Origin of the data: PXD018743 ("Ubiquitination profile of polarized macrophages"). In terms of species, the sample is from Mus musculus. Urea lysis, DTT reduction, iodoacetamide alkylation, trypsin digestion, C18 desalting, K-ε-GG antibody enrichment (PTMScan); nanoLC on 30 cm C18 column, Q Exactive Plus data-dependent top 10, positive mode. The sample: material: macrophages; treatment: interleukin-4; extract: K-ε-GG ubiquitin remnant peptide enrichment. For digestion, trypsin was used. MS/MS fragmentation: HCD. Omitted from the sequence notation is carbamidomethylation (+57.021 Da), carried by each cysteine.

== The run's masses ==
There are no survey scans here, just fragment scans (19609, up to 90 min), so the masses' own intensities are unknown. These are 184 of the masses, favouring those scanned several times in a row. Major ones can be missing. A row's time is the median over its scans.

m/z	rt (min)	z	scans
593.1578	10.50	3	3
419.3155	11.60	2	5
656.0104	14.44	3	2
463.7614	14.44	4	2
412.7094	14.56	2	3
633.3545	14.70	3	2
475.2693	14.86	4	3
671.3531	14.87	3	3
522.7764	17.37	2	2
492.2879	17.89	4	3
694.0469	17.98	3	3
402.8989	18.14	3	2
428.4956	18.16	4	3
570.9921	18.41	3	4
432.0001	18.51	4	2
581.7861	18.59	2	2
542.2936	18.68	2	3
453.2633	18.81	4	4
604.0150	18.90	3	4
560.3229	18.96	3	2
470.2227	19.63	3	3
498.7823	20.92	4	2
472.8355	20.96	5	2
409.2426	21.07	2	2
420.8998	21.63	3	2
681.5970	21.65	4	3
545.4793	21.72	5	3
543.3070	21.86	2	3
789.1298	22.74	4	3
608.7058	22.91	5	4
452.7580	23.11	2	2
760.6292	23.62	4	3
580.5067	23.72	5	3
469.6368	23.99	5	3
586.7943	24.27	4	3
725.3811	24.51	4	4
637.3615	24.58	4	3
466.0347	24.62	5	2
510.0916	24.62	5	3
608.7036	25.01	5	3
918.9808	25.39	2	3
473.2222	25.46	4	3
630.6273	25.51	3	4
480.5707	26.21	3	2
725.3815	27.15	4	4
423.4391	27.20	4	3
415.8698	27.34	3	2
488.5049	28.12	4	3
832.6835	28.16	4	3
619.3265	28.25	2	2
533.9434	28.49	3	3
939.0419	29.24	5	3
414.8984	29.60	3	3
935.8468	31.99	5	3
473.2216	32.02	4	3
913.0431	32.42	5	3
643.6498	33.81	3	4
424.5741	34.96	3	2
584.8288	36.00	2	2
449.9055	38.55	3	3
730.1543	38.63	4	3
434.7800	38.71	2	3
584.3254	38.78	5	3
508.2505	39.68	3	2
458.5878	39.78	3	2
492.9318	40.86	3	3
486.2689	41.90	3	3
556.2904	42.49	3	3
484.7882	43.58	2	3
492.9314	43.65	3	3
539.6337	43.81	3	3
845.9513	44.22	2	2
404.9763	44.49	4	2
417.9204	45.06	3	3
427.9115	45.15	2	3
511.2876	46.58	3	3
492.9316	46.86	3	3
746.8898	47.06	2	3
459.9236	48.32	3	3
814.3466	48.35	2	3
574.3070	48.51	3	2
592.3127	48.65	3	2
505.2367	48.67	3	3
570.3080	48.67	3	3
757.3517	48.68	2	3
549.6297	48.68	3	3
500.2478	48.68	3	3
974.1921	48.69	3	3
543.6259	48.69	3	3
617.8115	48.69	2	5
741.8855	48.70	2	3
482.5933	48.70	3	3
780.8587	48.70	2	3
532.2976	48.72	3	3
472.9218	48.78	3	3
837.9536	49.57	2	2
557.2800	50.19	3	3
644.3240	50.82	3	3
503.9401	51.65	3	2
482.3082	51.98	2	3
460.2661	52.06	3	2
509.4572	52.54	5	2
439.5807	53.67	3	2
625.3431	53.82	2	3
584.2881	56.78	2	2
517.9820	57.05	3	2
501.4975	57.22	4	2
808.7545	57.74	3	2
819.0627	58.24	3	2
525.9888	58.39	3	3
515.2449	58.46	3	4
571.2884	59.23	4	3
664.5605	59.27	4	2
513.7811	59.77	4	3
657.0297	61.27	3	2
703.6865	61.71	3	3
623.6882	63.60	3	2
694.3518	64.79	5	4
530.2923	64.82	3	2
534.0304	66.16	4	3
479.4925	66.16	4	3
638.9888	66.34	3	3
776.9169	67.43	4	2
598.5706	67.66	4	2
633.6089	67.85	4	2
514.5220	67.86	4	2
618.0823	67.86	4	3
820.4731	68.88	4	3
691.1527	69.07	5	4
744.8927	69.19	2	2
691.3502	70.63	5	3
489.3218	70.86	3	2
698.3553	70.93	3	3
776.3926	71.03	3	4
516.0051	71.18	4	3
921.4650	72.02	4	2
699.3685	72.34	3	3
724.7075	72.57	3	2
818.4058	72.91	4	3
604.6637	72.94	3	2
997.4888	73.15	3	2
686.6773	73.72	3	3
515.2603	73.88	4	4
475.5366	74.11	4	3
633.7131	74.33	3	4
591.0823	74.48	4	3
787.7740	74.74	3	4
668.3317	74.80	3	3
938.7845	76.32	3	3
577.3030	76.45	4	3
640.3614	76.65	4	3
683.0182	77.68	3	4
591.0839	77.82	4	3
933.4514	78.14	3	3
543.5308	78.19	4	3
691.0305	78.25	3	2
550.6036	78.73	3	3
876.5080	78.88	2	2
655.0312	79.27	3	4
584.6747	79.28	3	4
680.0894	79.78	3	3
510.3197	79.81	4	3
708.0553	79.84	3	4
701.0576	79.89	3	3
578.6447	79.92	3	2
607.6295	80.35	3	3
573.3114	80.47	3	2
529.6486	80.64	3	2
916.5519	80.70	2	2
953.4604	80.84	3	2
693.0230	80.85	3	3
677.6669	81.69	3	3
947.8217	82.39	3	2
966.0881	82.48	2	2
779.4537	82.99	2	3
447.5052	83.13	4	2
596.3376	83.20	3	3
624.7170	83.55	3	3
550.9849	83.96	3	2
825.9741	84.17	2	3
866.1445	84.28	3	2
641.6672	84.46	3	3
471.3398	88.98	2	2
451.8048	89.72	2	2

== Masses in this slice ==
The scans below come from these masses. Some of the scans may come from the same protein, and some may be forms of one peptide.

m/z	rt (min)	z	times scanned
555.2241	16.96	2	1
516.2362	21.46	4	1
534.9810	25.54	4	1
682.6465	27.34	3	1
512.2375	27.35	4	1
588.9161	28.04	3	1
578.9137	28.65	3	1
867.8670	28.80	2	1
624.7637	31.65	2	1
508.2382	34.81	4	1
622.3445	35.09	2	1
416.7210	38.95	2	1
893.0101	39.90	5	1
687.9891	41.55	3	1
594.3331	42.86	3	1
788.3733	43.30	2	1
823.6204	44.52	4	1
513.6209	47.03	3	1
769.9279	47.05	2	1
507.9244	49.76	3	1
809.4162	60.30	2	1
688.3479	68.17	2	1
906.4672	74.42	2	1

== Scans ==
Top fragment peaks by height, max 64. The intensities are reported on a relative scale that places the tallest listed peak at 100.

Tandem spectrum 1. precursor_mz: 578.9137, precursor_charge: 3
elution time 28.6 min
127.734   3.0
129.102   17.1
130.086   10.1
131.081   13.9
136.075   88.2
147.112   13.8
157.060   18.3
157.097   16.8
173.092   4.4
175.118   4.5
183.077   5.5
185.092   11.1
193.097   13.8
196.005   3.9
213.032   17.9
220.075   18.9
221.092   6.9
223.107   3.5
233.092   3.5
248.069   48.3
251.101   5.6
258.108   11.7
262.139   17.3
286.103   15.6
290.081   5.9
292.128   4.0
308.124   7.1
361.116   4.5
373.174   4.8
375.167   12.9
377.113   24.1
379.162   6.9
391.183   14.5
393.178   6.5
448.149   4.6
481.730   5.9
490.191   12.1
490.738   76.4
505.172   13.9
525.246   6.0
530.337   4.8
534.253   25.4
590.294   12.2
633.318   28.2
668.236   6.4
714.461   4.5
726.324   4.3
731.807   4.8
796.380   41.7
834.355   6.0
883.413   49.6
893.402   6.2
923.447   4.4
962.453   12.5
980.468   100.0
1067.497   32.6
Peak annotations:
147.11	y1
262.14	y2
391.18	y3
633.32	y4
796.38	y5
883.41	y6
980.47	y7
490.74	y7++
1067.50	y8
534.25	y8++
248.07	b2
377.11	b3
448.15	b4
505.17	b5
668.24	b6
129.10	y1-H2O
130.09	y1-NH3
373.17	y3-H2O
962.45	y7-H2O
481.73	y7-H2O++
525.25	y8-H2O++
220.08	a2
157.10	int. SP-CO
185.09	int. SP
193.10	int. GY-CO
221.09	int. GY
223.11	int. YS-CO
233.09	int. YS-H2O
251.10	int. YS
258.11	int. EAG
290.08	int. CE
292.13	int. AGY
308.12	int. GYS
361.12	int. CEA
379.16	int. AGYS
590.29	int. PSYK(+114.04)
136.08	immonium Y
Top candidate: SCEAGYSPSYK(+114.04)EDK
Certainty: 99%
Alternatives: none

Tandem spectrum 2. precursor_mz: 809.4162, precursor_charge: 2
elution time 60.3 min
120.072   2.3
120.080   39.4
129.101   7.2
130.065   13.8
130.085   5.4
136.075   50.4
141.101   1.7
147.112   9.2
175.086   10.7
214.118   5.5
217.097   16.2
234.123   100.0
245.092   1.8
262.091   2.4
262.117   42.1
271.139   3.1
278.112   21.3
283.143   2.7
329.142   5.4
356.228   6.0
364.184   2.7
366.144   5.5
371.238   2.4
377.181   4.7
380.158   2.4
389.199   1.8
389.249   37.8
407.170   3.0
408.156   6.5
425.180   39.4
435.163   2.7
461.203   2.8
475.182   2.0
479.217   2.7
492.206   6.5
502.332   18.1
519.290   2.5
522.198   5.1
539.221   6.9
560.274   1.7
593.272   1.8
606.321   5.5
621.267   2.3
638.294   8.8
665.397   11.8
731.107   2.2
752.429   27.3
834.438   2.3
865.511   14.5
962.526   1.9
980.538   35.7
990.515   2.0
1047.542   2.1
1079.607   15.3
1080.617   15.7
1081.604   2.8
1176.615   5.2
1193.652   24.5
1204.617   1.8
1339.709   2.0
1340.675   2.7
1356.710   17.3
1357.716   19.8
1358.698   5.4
Peak annotations:
147.11	y1
389.25	y2
502.33	y3
665.40	y4
752.43	y5
865.51	y6
980.54	y7
1079.61	y8
1193.65	y9
1356.71	y10
262.12	b2
425.18	b3
539.22	b4
638.29	b5
129.10	y1-H2O
130.09	y1-NH3
371.24	y2-H2O
962.53	y7-H2O
1176.62	y9-NH3
245.09	b2-NH3
407.17	b3-H2O
408.16	b3-NH3
522.20	b4-NH3
621.27	b5-NH3
234.12	a2
214.12	int. NV
278.11	int. YN
329.14	int. NVD
356.23	int. LK(+114.04)
364.18	int. ISY
377.18	int. YNV
492.21	int. YNVD
519.29	int. YLK(+114.04)
606.32	int. SYLK(+114.04)
120.08	immonium F
136.08	immonium Y
1080.62	y8 iso1
1357.72	y10 iso1
Top candidate: NFYNVDISYLK(+114.04)K
Certainty: 99%
Alternatives: none

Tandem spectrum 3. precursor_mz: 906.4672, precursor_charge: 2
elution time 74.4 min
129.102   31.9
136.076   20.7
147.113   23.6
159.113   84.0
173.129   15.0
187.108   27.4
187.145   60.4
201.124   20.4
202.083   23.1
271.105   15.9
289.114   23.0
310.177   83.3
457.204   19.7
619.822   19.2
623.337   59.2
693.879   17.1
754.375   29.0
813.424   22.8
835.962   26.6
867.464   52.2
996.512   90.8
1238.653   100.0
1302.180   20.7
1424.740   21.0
Peak annotations:
147.11	y1
310.18	y2
623.34	y5
754.38	y6
867.46	y7
996.51	y8
1238.65	y9
619.82	y9++
1424.74	y11
813.42	y13++
187.11	b2
129.10	y1-H2O
457.20	b5-H2O
159.11	a2
202.08	int. SN
271.11	int. SNS-H2O
289.11	int. SNS
136.08	immonium Y
Top candidate: SVSNSVK(+114.04)EIMAEIYK
Certainty: 99%
Alternatives: none

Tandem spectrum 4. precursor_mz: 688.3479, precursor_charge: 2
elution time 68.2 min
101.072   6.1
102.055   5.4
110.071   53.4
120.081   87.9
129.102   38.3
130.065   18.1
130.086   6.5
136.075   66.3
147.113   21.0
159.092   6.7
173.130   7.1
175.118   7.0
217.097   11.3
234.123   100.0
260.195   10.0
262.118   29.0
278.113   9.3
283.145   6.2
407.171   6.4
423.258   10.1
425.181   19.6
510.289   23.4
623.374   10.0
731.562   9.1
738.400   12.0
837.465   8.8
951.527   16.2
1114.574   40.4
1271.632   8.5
Compared with scan 2, the neutral mass is about 242.14 Da lighter. The peaks in common include scan 2's b2, b3 and y1. Moved by the same mass: that scan's y3 to 260.20 (y2 here), y4 to 423.26 (y3 here), y5 to 510.29 (y4 here), y6 to 623.37 (y5 here), y7 to 738.40 (y6 here).
Peak annotations:
147.11	y1
260.20	y2
423.26	y3
510.29	y4
623.37	y5
738.40	y6
837.47	y7
1114.57	y9
262.12	b2
425.18	b3
129.10	y1-H2O
130.09	y1-NH3
407.17	b3-H2O
234.12	a2
278.11	int. YN
120.08	immonium F
136.08	immonium Y
Top candidate: NFYNVDISYLK
Certainty: 99%
Alternatives: none

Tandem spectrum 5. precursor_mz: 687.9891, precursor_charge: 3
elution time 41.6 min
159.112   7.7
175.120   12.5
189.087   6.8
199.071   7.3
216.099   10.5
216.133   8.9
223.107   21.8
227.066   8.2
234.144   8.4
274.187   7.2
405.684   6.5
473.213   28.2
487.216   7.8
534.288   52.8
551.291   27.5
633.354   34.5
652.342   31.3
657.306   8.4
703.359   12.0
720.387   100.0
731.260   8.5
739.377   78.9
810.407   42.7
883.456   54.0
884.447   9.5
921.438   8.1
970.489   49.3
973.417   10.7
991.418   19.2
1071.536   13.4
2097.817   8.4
Peak annotations:
534.29	y5
633.35	y6
720.39	y7
883.46	y8
970.49	y9
1071.54	y10
487.22	b3
991.42	b7
703.36	y7-NH3
227.07	b2-H2O
405.68	b6-H2O++
973.42	b7-H2O
189.09	int. TS
Top candidate: EDK(+114.04)HFGYTSYSVSNSVK
Certainty: 90%
Alternatives: none

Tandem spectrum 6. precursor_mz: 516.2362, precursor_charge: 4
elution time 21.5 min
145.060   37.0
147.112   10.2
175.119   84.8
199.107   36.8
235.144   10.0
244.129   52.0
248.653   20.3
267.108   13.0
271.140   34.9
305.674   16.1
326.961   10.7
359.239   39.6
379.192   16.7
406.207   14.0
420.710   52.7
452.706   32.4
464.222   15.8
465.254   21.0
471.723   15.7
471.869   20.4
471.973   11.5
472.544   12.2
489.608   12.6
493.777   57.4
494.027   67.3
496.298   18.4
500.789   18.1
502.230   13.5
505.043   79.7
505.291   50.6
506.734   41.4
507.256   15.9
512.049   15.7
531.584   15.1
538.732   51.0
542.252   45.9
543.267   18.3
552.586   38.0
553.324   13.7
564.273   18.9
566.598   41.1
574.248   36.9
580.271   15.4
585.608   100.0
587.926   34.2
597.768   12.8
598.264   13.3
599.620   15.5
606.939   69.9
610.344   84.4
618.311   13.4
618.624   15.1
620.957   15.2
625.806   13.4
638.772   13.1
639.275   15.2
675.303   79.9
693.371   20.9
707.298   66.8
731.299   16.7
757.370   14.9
Peak annotations:
175.12	y1
359.24	y3
496.30	y4
248.65	y4++
553.32	y5
610.34	y6
305.67	y6++
757.37	y7
379.19	y7++
452.71	y8++
538.73	y10++
574.25	y11++
638.77	y12++
707.30	y13++
471.87	y13+++
552.59	y14+++
606.94	y15+++
145.06	b2
244.13	b3
420.71	y8-CH4SO++
506.73	y10-CH4SO++
542.25	y11-CH4SO++
675.30	y13-CH4SO++
543.27	int. YK(+114.04)H
639.28	y12++ iso1
Top candidate: SGVYK(+114.04)HEAGDM(+15.99)M(+15.99)GGHAIR
Certainty: 99%
Alternatives: none

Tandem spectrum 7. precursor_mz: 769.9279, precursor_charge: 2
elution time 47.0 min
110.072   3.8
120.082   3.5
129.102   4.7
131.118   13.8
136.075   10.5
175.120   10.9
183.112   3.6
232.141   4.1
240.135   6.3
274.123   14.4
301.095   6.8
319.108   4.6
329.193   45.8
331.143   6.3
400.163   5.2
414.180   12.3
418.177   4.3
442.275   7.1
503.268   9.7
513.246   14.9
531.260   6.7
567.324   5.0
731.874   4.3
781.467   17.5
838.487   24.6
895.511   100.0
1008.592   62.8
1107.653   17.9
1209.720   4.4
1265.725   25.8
Peak annotations:
175.12	y1
232.14	y2
329.19	y3
442.28	y4
781.47	y6
838.49	y7
895.51	y8
1008.59	y9
1107.65	y10
1265.73	y12
274.12	b2
331.14	b3
531.26	b5
414.18	b4-H2O
513.25	b5-H2O
503.27	a5
301.10	int. CGT-H2O
319.11	int. CGT
418.18	int. CGTV
Top candidate: LCGTVLGGPK(+114.04)LPGR
Certainty: 99%
Alternatives: none

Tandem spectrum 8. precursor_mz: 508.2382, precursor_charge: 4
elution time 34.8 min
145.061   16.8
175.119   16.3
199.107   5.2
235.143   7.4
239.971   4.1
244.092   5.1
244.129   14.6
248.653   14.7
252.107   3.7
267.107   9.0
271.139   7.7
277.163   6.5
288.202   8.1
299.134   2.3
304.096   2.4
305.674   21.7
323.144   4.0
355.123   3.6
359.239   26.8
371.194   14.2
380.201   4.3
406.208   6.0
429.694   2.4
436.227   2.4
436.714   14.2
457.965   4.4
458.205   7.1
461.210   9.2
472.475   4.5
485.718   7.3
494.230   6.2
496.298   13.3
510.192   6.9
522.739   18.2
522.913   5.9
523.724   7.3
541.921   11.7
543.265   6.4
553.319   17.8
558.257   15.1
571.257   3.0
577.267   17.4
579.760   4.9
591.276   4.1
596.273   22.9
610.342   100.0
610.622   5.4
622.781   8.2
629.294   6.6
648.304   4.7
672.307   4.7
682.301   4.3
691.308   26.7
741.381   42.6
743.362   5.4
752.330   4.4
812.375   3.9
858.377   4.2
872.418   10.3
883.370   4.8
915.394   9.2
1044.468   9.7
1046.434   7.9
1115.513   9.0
Against scan 6, the neutral mass is about 31.99 Da lighter. The peaks in common include scan 6's b3, y1, y3, y4, y4++, y5, y6 and y6++. Moved by the same mass, divided by the ion's charge: scan 6's y8++ to 436.71, y10++ to 522.74, y11++ to 558.26, y12++ to 622.78, y13++ to 691.31.
Peak annotations:
175.12	y1
288.20	y2
359.24	y3
496.30	y4
248.65	y4++
553.32	y5
277.16	y5++
610.34	y6
305.67	y6++
741.38	y7
371.19	y7++
872.42	y8
436.71	y8++
494.23	y9++
1044.47	y10
522.74	y10++
1115.51	y11
558.26	y11++
622.78	y12++
691.31	y13++
461.21	y13+++
812.38	y14++
541.92	y14+++
596.27	y15+++
629.29	y16+++
648.30	y17+++
145.06	b2
244.13	b3
579.76	b10++
485.72	y9-NH3++
682.30	y13-H2O++
244.09	int. AGD
252.11	int. GGH
267.11	int. HE
304.10	int. GDM
323.14	int. GGHA
380.20	int. K(+114.04)H
406.21	int. YK(+114.04)
543.27	int. YK(+114.04)H
672.31	int. YK(+114.04)HE
Top candidate: SGVYK(+114.04)HEAGDMMGGHAIR
Certainty: 99%
Alternatives: none

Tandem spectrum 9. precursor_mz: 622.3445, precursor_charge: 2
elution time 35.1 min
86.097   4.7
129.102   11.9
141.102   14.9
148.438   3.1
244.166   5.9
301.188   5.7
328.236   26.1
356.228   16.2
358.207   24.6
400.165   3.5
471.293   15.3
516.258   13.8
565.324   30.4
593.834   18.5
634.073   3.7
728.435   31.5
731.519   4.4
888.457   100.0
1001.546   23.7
Peak annotations:
244.17	y2
301.19	y3
358.21	y4
471.29	y5
728.44	y8
888.46	y9
1001.55	y10
356.23	b2
516.26	b3
129.10	y1-H2O
328.24	a2
86.10	immonium L/I
Top candidate: K(+114.04)LCGTVLGGPK
Certainty: 99%
Alternatives: none

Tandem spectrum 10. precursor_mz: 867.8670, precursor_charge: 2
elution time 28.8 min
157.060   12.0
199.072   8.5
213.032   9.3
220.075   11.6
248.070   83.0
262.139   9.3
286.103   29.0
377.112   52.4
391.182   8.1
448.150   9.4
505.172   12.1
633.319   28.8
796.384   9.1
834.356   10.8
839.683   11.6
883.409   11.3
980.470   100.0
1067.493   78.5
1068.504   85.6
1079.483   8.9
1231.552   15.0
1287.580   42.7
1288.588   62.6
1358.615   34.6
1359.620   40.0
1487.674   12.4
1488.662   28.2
Same neutral mass as scan 1, in a different charge state and at about the same time. Shared peaks include that scan's b5, y2, y3, y4, y5, y6, y7 and y8.
Peak annotations:
262.14	y2
391.18	y3
633.32	y4
796.38	y5
883.41	y6
980.47	y7
1067.49	y8
1287.58	y10
1358.62	y11
1487.67	y12
248.07	b2
377.11	b3
448.15	b4
505.17	b5
220.08	a2
834.36	int. PSYK(+114.04)ED
1068.50	y8 iso1
1288.59	y10 iso1
1359.62	y11 iso1
Top candidate: SCEAGYSPSYK(+114.04)EDK
Certainty: 99%
Alternatives: none

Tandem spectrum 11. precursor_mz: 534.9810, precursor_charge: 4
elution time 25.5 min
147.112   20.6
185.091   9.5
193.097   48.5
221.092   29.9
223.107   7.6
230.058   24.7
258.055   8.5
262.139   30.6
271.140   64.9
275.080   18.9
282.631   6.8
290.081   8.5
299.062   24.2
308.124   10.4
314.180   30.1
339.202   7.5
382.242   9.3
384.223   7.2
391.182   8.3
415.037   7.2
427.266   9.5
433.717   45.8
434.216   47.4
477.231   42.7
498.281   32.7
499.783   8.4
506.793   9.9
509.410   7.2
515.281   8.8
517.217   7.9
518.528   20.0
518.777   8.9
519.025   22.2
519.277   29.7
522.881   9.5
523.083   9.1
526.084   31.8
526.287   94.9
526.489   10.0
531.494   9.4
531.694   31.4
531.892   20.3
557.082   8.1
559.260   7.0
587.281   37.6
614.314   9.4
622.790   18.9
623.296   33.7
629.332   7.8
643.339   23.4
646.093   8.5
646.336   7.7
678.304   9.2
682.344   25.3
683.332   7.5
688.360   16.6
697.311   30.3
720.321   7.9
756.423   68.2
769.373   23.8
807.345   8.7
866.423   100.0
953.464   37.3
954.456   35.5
Relative to scan 1, the neutral mass is about 402.18 Da heavier. Shared peaks include that scan's y1, y2 and y3.
Peak annotations:
147.11	y1
262.14	y2
391.18	y3
519.28	y4
682.34	y5
769.37	y6
866.42	y7
433.72	y7++
953.46	y8
477.23	y8++
587.28	y10++
622.79	y11++
275.08	b2
517.22	b3
678.30	y12-H2O++
258.06	b2-NH3
308.12	int. GYS
720.32	int. PSYKED
434.22	y7++ iso1
Top candidate: CNK(+114.04)SCEAGYSPSYKEDK
Certainty: 99%
Alternatives: none

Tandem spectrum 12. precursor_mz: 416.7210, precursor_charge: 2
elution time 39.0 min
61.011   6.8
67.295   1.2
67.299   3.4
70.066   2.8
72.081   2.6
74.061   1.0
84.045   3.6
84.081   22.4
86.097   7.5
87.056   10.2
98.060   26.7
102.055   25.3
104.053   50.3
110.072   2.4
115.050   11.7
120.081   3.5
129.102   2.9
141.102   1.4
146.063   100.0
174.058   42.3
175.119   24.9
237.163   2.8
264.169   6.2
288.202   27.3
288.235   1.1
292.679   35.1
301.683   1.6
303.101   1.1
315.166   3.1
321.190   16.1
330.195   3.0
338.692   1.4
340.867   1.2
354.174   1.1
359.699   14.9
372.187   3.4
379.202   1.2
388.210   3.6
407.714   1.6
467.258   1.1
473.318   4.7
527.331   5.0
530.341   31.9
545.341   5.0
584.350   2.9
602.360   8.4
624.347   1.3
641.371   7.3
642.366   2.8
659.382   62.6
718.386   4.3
Peak annotations:
175.12	y1
288.20	y2
602.36	y5
301.68	y5++
659.38	y6
330.20	y6++
174.06	b1
584.35	y5-H2O
292.68	y5-H2O++
641.37	y6-H2O
321.19	y6-H2O++
146.06	a1
407.71	parent-H2O++
315.17	int. QSV
372.19	int. GQSV
72.08	immonium V
84.05	immonium Q-NH3
86.10	immonium L/I
104.05	immonium M
Top candidate: (+42.01)-MGQSVLR
Certainty: 25%
Alternatives: none

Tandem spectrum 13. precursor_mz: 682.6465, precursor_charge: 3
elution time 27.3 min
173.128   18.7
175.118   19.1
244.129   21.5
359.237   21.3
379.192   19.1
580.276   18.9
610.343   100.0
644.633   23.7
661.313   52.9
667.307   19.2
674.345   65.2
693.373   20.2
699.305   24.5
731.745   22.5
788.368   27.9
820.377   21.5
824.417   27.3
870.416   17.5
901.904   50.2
Relative to scan 6, the neutral mass is about 16.00 Da lighter. The peaks in common include that scan's b3, y1, y3, y6 and y7++. Shifted by that mass, divided by the ion's charge: scan 6's y13++ to 699.31.
Peak annotations:
175.12	y1
359.24	y3
610.34	y6
379.19	y7++
699.31	y13++
820.38	y14++
901.90	y15++
244.13	b3
693.37	y7-CH4SO
824.42	y8-CH4SO
667.31	y13-CH4SO++
661.31	parent-CH4SO+++
Top candidate: SGVYK(+114.04)HEAGDMM(+15.99)GGHAIR
Certainty: 55%
Alternatives: SGVYK(+114.04)HEAGDM(+15.99)MGGHAIR, 30%
These differ only in where the modification sits.

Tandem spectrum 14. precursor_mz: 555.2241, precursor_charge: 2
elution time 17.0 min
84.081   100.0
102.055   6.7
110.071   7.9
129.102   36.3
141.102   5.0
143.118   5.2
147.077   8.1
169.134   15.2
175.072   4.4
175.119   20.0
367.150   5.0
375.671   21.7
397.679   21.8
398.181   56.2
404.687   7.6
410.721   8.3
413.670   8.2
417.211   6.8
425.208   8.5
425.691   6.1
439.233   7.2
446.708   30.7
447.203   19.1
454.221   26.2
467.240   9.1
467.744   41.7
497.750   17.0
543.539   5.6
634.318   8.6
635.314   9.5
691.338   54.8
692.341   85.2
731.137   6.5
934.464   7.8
Peak annotations: none made
Top candidate: unidentified

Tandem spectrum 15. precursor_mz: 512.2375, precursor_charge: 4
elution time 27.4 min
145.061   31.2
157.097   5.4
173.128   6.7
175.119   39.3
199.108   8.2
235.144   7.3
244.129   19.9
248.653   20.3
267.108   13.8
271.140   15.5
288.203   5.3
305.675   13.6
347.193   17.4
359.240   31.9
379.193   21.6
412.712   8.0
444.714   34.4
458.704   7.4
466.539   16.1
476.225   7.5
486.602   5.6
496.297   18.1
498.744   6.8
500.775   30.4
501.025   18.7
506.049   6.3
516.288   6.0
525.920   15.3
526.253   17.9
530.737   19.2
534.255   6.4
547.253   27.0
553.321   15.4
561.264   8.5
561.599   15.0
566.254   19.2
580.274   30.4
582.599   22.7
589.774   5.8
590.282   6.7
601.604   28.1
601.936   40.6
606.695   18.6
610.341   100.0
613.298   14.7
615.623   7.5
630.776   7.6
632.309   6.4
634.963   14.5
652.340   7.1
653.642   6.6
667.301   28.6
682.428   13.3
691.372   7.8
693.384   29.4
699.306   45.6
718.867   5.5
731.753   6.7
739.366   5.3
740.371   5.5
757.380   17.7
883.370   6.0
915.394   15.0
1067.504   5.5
Relative to scan 6, the neutral mass is about 15.99 Da lighter. Recurring here: that scan's y3, y4, y4++, y5, y6, y6++, y7 and y7++. Shifted by that mass, divided by the ion's charge: scan 6's y8++ to 444.71, y10++ to 530.74, y11++ to 566.25, y12++ to 630.78, y13++ to 699.31.
Peak annotations:
175.12	y1
288.20	y2
359.24	y3
496.30	y4
248.65	y4++
553.32	y5
610.34	y6
305.68	y6++
757.38	y7
379.19	y7++
444.71	y8++
530.74	y10++
566.25	y11++
630.78	y12++
699.31	y13++
466.54	y13+++
547.25	y14+++
601.60	y15+++
476.23	y16++++
653.64	y17+++
145.06	b2
244.13	b3
347.19	y7-CH4SO++
412.71	y8-CH4SO++
1067.50	y11-CH4SO
534.26	y11-CH4SO++
632.31	b5-NH3
157.10	int. GV
267.11	int. HE
601.94	y15+++ iso1
Top candidate: SGVYK(+114.04)HEAGDMM(+15.99)GGHAIR
Certainty: 99%
Alternatives: none

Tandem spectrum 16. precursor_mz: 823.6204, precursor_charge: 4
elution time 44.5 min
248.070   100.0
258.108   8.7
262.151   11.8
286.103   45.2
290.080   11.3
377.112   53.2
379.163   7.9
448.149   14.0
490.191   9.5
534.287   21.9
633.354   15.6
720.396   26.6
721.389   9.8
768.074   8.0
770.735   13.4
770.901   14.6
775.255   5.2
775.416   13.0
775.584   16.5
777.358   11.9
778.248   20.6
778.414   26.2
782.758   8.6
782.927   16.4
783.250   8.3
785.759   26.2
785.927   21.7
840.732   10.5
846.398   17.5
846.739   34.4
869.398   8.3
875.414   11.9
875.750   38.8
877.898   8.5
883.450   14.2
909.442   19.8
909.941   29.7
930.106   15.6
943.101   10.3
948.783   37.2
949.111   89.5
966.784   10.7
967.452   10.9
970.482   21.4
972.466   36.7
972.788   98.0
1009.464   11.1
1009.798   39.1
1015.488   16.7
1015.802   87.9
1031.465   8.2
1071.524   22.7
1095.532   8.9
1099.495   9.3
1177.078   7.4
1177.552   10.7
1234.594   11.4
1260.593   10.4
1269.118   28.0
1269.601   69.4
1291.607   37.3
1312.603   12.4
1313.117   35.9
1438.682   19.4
Compared with scan 5, this peptide measures about 1229.51 Da heavier. Recurring here: scan 5's y5, y6, y7, y8, y9 and y10.
Peak annotations:
534.29	y5
633.35	y6
720.40	y7
883.45	y8
970.48	y9
1071.52	y10
1234.59	y11
1291.61	y12
1438.68	y13
909.44	y15++
1031.47	y17++
1095.53	y18++
1177.08	y19++
1269.12	y21++
846.40	y21+++
1312.60	y22++
875.41	y22+++
948.78	y24+++
972.47	y25+++
1015.49	y26+++
248.07	b2
377.11	b3
448.15	b4
1260.59	y21-NH3++
258.11	int. EAG
379.16	int. AGYS
846.74	y21+++ iso1
909.94	y15++ iso1
949.11	y24+++ iso1
Top candidate: SCEAGYSPSYKEDK(+114.04)HFGYTSYSVSNSVK
Certainty: 60%
Alternatives: SCEAGYSPSYK(+114.04)EDKHFGYTSYSVSNSVK, 35%
These differ only in where the modification sits.

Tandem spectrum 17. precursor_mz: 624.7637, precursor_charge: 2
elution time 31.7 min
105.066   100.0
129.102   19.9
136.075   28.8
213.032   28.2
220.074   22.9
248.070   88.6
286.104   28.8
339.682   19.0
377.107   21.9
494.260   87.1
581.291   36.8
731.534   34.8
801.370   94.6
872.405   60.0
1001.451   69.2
Compared with scan 1, this peptide measures about 486.21 Da lighter. The peaks in common include that scan's b2 and b3. Moved by the same mass: that scan's y7 to 494.26 (y4 here), y8 to 581.29 (y5 here).
Peak annotations:
494.26	y4
581.29	y5
801.37	y7
872.41	y8
1001.45	y9
248.07	b2
377.11	b3
129.10	y1-H2O
220.07	a2
136.08	immonium Y
Top candidate: SCEAGYSPSYK
Certainty: 99%
Alternatives: none

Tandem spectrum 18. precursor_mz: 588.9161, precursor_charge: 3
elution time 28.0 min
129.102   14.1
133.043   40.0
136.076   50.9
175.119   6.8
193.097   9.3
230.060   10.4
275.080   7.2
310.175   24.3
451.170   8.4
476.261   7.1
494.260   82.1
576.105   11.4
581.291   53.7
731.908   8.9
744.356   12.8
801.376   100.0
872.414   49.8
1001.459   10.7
Compared with scan 11, the neutral mass is about 372.17 Da lighter. The peaks in common include that scan's b2. Shifted by that mass: scan 11's y5 to 310.18 (y2 here), y7 to 494.26 (y4 here), y8 to 581.29 (y5 here).
Peak annotations:
310.18	y2
494.26	y4
581.29	y5
744.36	y6
801.38	y7
872.41	y8
1001.46	y9
275.08	b2
129.10	y1-H2O
133.04	a1
136.08	immonium Y
Top candidate: CNK(+114.04)SCEAGYSPSYK
Certainty: 99%
Alternatives: none

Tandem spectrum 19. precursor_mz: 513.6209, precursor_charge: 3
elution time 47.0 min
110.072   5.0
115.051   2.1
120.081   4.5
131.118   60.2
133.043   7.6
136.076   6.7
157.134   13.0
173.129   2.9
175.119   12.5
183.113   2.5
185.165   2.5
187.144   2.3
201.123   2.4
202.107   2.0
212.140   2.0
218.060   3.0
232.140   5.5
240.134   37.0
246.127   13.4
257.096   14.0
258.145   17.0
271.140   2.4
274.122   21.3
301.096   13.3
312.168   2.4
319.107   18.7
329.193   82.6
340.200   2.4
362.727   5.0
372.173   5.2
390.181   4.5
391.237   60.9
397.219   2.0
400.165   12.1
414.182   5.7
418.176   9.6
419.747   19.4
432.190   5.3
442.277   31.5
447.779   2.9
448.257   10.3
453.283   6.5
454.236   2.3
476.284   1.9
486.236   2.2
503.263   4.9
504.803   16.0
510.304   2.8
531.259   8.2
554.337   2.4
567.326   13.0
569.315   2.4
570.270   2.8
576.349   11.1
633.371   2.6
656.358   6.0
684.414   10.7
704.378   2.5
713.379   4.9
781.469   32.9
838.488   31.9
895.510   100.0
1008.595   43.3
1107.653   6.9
Same neutral mass as scan 7, in a different charge state and at about the same time. Shared peaks include that scan's y2, y3, y4, y6, y7, y8, y9 and y10.
Peak annotations:
175.12	y1
232.14	y2
329.19	y3
442.28	y4
684.41	y5
781.47	y6
391.24	y6++
838.49	y7
419.75	y7++
895.51	y8
448.26	y8++
1008.60	y9
504.80	y9++
1107.65	y10
554.34	y10++
633.37	y12++
713.38	y13++
274.12	b2
432.19	b4
531.26	b5
312.17	y3-NH3
704.38	y13-H2O++
414.18	b4-H2O
246.13	a2
503.26	a5
115.05	int. GG
173.13	int. TV-CO
183.11	int. TV-H2O
201.12	int. TV
218.06	int. CG
240.13	int. GTV-H2O
258.15	int. GTV
301.10	int. CGT-H2O
319.11	int. CGT
340.20	int. PK(+114.04)
397.22	int. GPK(+114.04)
418.18	int. CGTV
453.28	int. PK(+114.04)L
510.30	int. GPK(+114.04)L
133.04	immonium C(cam)
Top candidate: LCGTVLGGPK(+114.04)LPGR
Certainty: 99%
Alternatives: none

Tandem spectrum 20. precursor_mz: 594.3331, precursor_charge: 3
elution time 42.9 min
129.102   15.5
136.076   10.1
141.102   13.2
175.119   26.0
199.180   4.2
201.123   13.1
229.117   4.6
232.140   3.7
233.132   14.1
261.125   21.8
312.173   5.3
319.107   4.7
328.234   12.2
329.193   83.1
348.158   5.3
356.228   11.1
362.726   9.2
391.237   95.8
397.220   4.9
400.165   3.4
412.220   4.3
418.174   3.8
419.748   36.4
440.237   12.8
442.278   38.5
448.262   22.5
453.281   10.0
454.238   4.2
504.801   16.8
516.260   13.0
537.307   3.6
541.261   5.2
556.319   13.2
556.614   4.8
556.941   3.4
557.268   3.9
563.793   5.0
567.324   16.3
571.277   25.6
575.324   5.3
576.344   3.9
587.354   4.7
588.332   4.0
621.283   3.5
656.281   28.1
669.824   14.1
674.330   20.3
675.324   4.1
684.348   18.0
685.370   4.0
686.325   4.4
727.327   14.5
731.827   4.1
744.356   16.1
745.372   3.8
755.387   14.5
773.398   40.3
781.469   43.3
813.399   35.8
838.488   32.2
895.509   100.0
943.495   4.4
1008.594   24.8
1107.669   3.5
Compared with scan 7, this peptide measures about 242.14 Da heavier. Recurring here: scan 7's y2, y3, y4, y6, y7, y8, y9 and y10. Moved by the same mass: scan 7's b2 to 516.26 (b3 here), b5 to 773.40 (b6 here).
Peak annotations:
175.12	y1
232.14	y2
329.19	y3
442.28	y4
781.47	y6
391.24	y6++
838.49	y7
419.75	y7++
895.51	y8
448.26	y8++
1008.59	y9
504.80	y9++
1107.67	y10
356.23	b2
516.26	b3
674.33	b5
773.40	b6
943.50	b8
755.39	b6-H2O
328.23	a2
588.33	parent-H2O+++
201.12	int. TV
319.11	int. CGT
397.22	int. GPK(+114.04)
418.17	int. CGTV
453.28	int. PK(+114.04)L
454.24	int. GGPK(+114.04)
Top candidate: K(+114.04)LCGTVLGGPK(+114.04)LPGR
Certainty: 85%
Alternatives: none

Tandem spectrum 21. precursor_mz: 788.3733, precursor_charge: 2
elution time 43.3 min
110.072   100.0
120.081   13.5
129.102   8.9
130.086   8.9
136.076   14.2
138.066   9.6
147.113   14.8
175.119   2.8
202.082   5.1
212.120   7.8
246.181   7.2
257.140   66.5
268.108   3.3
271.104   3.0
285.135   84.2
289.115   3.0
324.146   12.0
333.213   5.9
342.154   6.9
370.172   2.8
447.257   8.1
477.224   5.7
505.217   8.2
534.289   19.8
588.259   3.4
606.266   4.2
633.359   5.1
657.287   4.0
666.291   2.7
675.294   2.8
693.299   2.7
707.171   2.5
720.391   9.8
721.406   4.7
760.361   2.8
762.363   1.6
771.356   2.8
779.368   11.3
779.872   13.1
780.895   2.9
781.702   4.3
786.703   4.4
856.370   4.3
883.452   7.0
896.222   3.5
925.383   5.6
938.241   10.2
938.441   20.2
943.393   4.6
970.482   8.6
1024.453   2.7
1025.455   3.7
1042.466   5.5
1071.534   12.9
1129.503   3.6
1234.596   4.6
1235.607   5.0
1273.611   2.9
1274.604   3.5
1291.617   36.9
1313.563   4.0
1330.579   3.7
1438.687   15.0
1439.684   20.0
Relative to scan 5, this peptide measures about 486.21 Da lighter. Shared peaks include that scan's y5, y6, y7, y8, y9 and y10. Shifted by that mass: that scan's b7 to 505.22 (b4 here).
Peak annotations:
147.11	y1
246.18	y2
333.21	y3
447.26	y4
534.29	y5
633.36	y6
720.39	y7
883.45	y8
970.48	y9
1071.53	y10
1234.60	y11
1291.62	y12
1438.69	y13
285.14	b2
342.15	b3
505.22	b4
606.27	b5
693.30	b6
856.37	b7
943.39	b8
1042.47	b9
1129.50	b10
1330.58	b12
129.10	y1-H2O
130.09	y1-NH3
1273.61	y12-H2O
1274.60	y12-NH3
324.15	b3-H2O
588.26	b5-H2O
675.29	b6-H2O
925.38	b8-H2O
1024.45	b9-H2O
257.14	a2
477.22	a4
779.37	parent-H2O++
779.87	parent-NH3++
202.08	int. SN
271.10	int. SNS-H2O
289.12	int. SNS
110.07	immonium H
120.08	immonium F
136.08	immonium Y
1235.61	y11 iso1
1439.68	y13 iso1
Top candidate: HFGYTSYSVSNSVK
Certainty: 99%
Alternatives: none

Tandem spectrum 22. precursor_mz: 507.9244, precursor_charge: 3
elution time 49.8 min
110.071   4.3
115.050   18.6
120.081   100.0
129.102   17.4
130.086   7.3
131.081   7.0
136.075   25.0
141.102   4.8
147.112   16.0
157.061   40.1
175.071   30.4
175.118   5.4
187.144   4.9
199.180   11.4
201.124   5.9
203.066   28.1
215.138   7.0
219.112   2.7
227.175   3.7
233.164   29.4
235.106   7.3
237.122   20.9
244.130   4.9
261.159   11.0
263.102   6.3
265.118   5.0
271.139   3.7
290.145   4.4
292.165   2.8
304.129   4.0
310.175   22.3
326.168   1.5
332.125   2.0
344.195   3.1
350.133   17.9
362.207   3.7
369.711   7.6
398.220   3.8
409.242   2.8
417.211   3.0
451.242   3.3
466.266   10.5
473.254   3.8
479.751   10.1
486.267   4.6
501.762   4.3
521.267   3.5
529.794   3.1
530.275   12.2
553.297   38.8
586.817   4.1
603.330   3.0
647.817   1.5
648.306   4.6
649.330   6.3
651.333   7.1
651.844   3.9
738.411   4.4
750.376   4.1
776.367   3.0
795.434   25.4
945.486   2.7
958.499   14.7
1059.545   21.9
Peak annotations:
147.11	y1
310.18	y2
409.24	y3
466.27	y4
553.30	y5
795.43	y6
398.22	y6++
958.50	y7
479.75	y7++
1059.55	y8
530.28	y8++
586.82	y9++
203.07	b2
350.13	b3
129.10	y1-H2O
130.09	y1-NH3
292.17	y2-H2O
521.27	y8-H2O++
651.84	y10-NH3++
332.13	b3-H2O
175.07	a2
187.14	int. LT-CO
215.14	int. LT
233.16	int. FL-CO
235.11	int. DF-CO
237.12	int. TY-CO
244.13	int. SGV
261.16	int. FL
263.10	int. DF
265.12	int. TY
344.20	int. FLT-H2O
362.21	int. FLT
486.27	int. K(+114.04)SGV
120.08	immonium F
136.08	immonium Y
Top candidate: SDFLTYK(+114.04)SGVYK
Certainty: 99%
Alternatives: none

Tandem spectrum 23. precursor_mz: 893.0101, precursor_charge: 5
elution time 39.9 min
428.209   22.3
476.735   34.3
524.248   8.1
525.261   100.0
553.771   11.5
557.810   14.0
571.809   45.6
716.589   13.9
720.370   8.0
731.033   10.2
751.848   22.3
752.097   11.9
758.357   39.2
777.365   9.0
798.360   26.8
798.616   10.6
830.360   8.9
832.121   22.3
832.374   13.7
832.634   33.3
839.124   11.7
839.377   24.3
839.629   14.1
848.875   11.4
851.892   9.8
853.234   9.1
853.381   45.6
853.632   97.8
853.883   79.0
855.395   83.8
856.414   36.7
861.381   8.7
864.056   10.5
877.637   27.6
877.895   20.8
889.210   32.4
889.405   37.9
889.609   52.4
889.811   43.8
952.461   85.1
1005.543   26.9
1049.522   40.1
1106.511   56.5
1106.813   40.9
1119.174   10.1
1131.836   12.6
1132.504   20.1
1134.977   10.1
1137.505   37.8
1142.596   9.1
Peak annotations: none made
Top candidate: not identified

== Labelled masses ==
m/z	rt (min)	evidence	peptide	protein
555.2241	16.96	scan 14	unknown	-
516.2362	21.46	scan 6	SGVYK(+114.04)HEAGDM(+15.99)M(+15.99)GGHAIR	Ctsb
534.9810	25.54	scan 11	CNK(+114.04)SCEAGYSPSYKEDK	Ctsb
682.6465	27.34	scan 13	SGVYK(+114.04)HEAGDMM(+15.99)GGHAIR (site uncertain)	Ctsb
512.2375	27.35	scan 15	SGVYK(+114.04)HEAGDMM(+15.99)GGHAIR	Ctsb
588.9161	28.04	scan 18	CNK(+114.04)SCEAGYSPSYK	Ctsb
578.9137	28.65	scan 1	SCEAGYSPSYK(+114.04)EDK	Ctsb
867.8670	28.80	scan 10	SCEAGYSPSYK(+114.04)EDK	Ctsb
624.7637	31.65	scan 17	SCEAGYSPSYK	Ctsb
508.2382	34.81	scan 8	SGVYK(+114.04)HEAGDMMGGHAIR	Ctsb
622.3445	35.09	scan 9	K(+114.04)LCGTVLGGPK	Ctsb
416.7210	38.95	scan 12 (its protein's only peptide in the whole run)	(+42.01)-MGQSVLR (only a guess)	Gria3, if the peptide is right (rests on one peptide)
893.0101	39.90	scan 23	unknown	-
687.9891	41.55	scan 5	EDK(+114.04)HFGYTSYSVSNSVK	Ctsb
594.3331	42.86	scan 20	K(+114.04)LCGTVLGGPK(+114.04)LPGR	Ctsb
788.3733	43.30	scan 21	HFGYTSYSVSNSVK	Ctsb
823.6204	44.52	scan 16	SCEAGYSPSYKEDK(+114.04)HFGYTSYSVSNSVK (site uncertain)	Ctsb
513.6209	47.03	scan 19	LCGTVLGGPK(+114.04)LPGR	Ctsb
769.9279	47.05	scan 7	LCGTVLGGPK(+114.04)LPGR	Ctsb
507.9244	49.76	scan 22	SDFLTYK(+114.04)SGVYK	Ctsb
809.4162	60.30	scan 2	NFYNVDISYLK(+114.04)K	Ctsb
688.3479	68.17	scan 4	NFYNVDISYLK	Ctsb
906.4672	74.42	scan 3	SVSNSVK(+114.04)EIMAEIYK	Ctsb

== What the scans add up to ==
- Scans 1, 2, 3, 4, 5, 6, 7, 8, 9, 10, 11, 13, 15, 16, 17, 18, 19, 20, 21 and 22: 15 peptides of Cathepsin B (Ctsb, P10605). These scans cover residues 46-71, 207-245 and 257-281 of its 339 residues.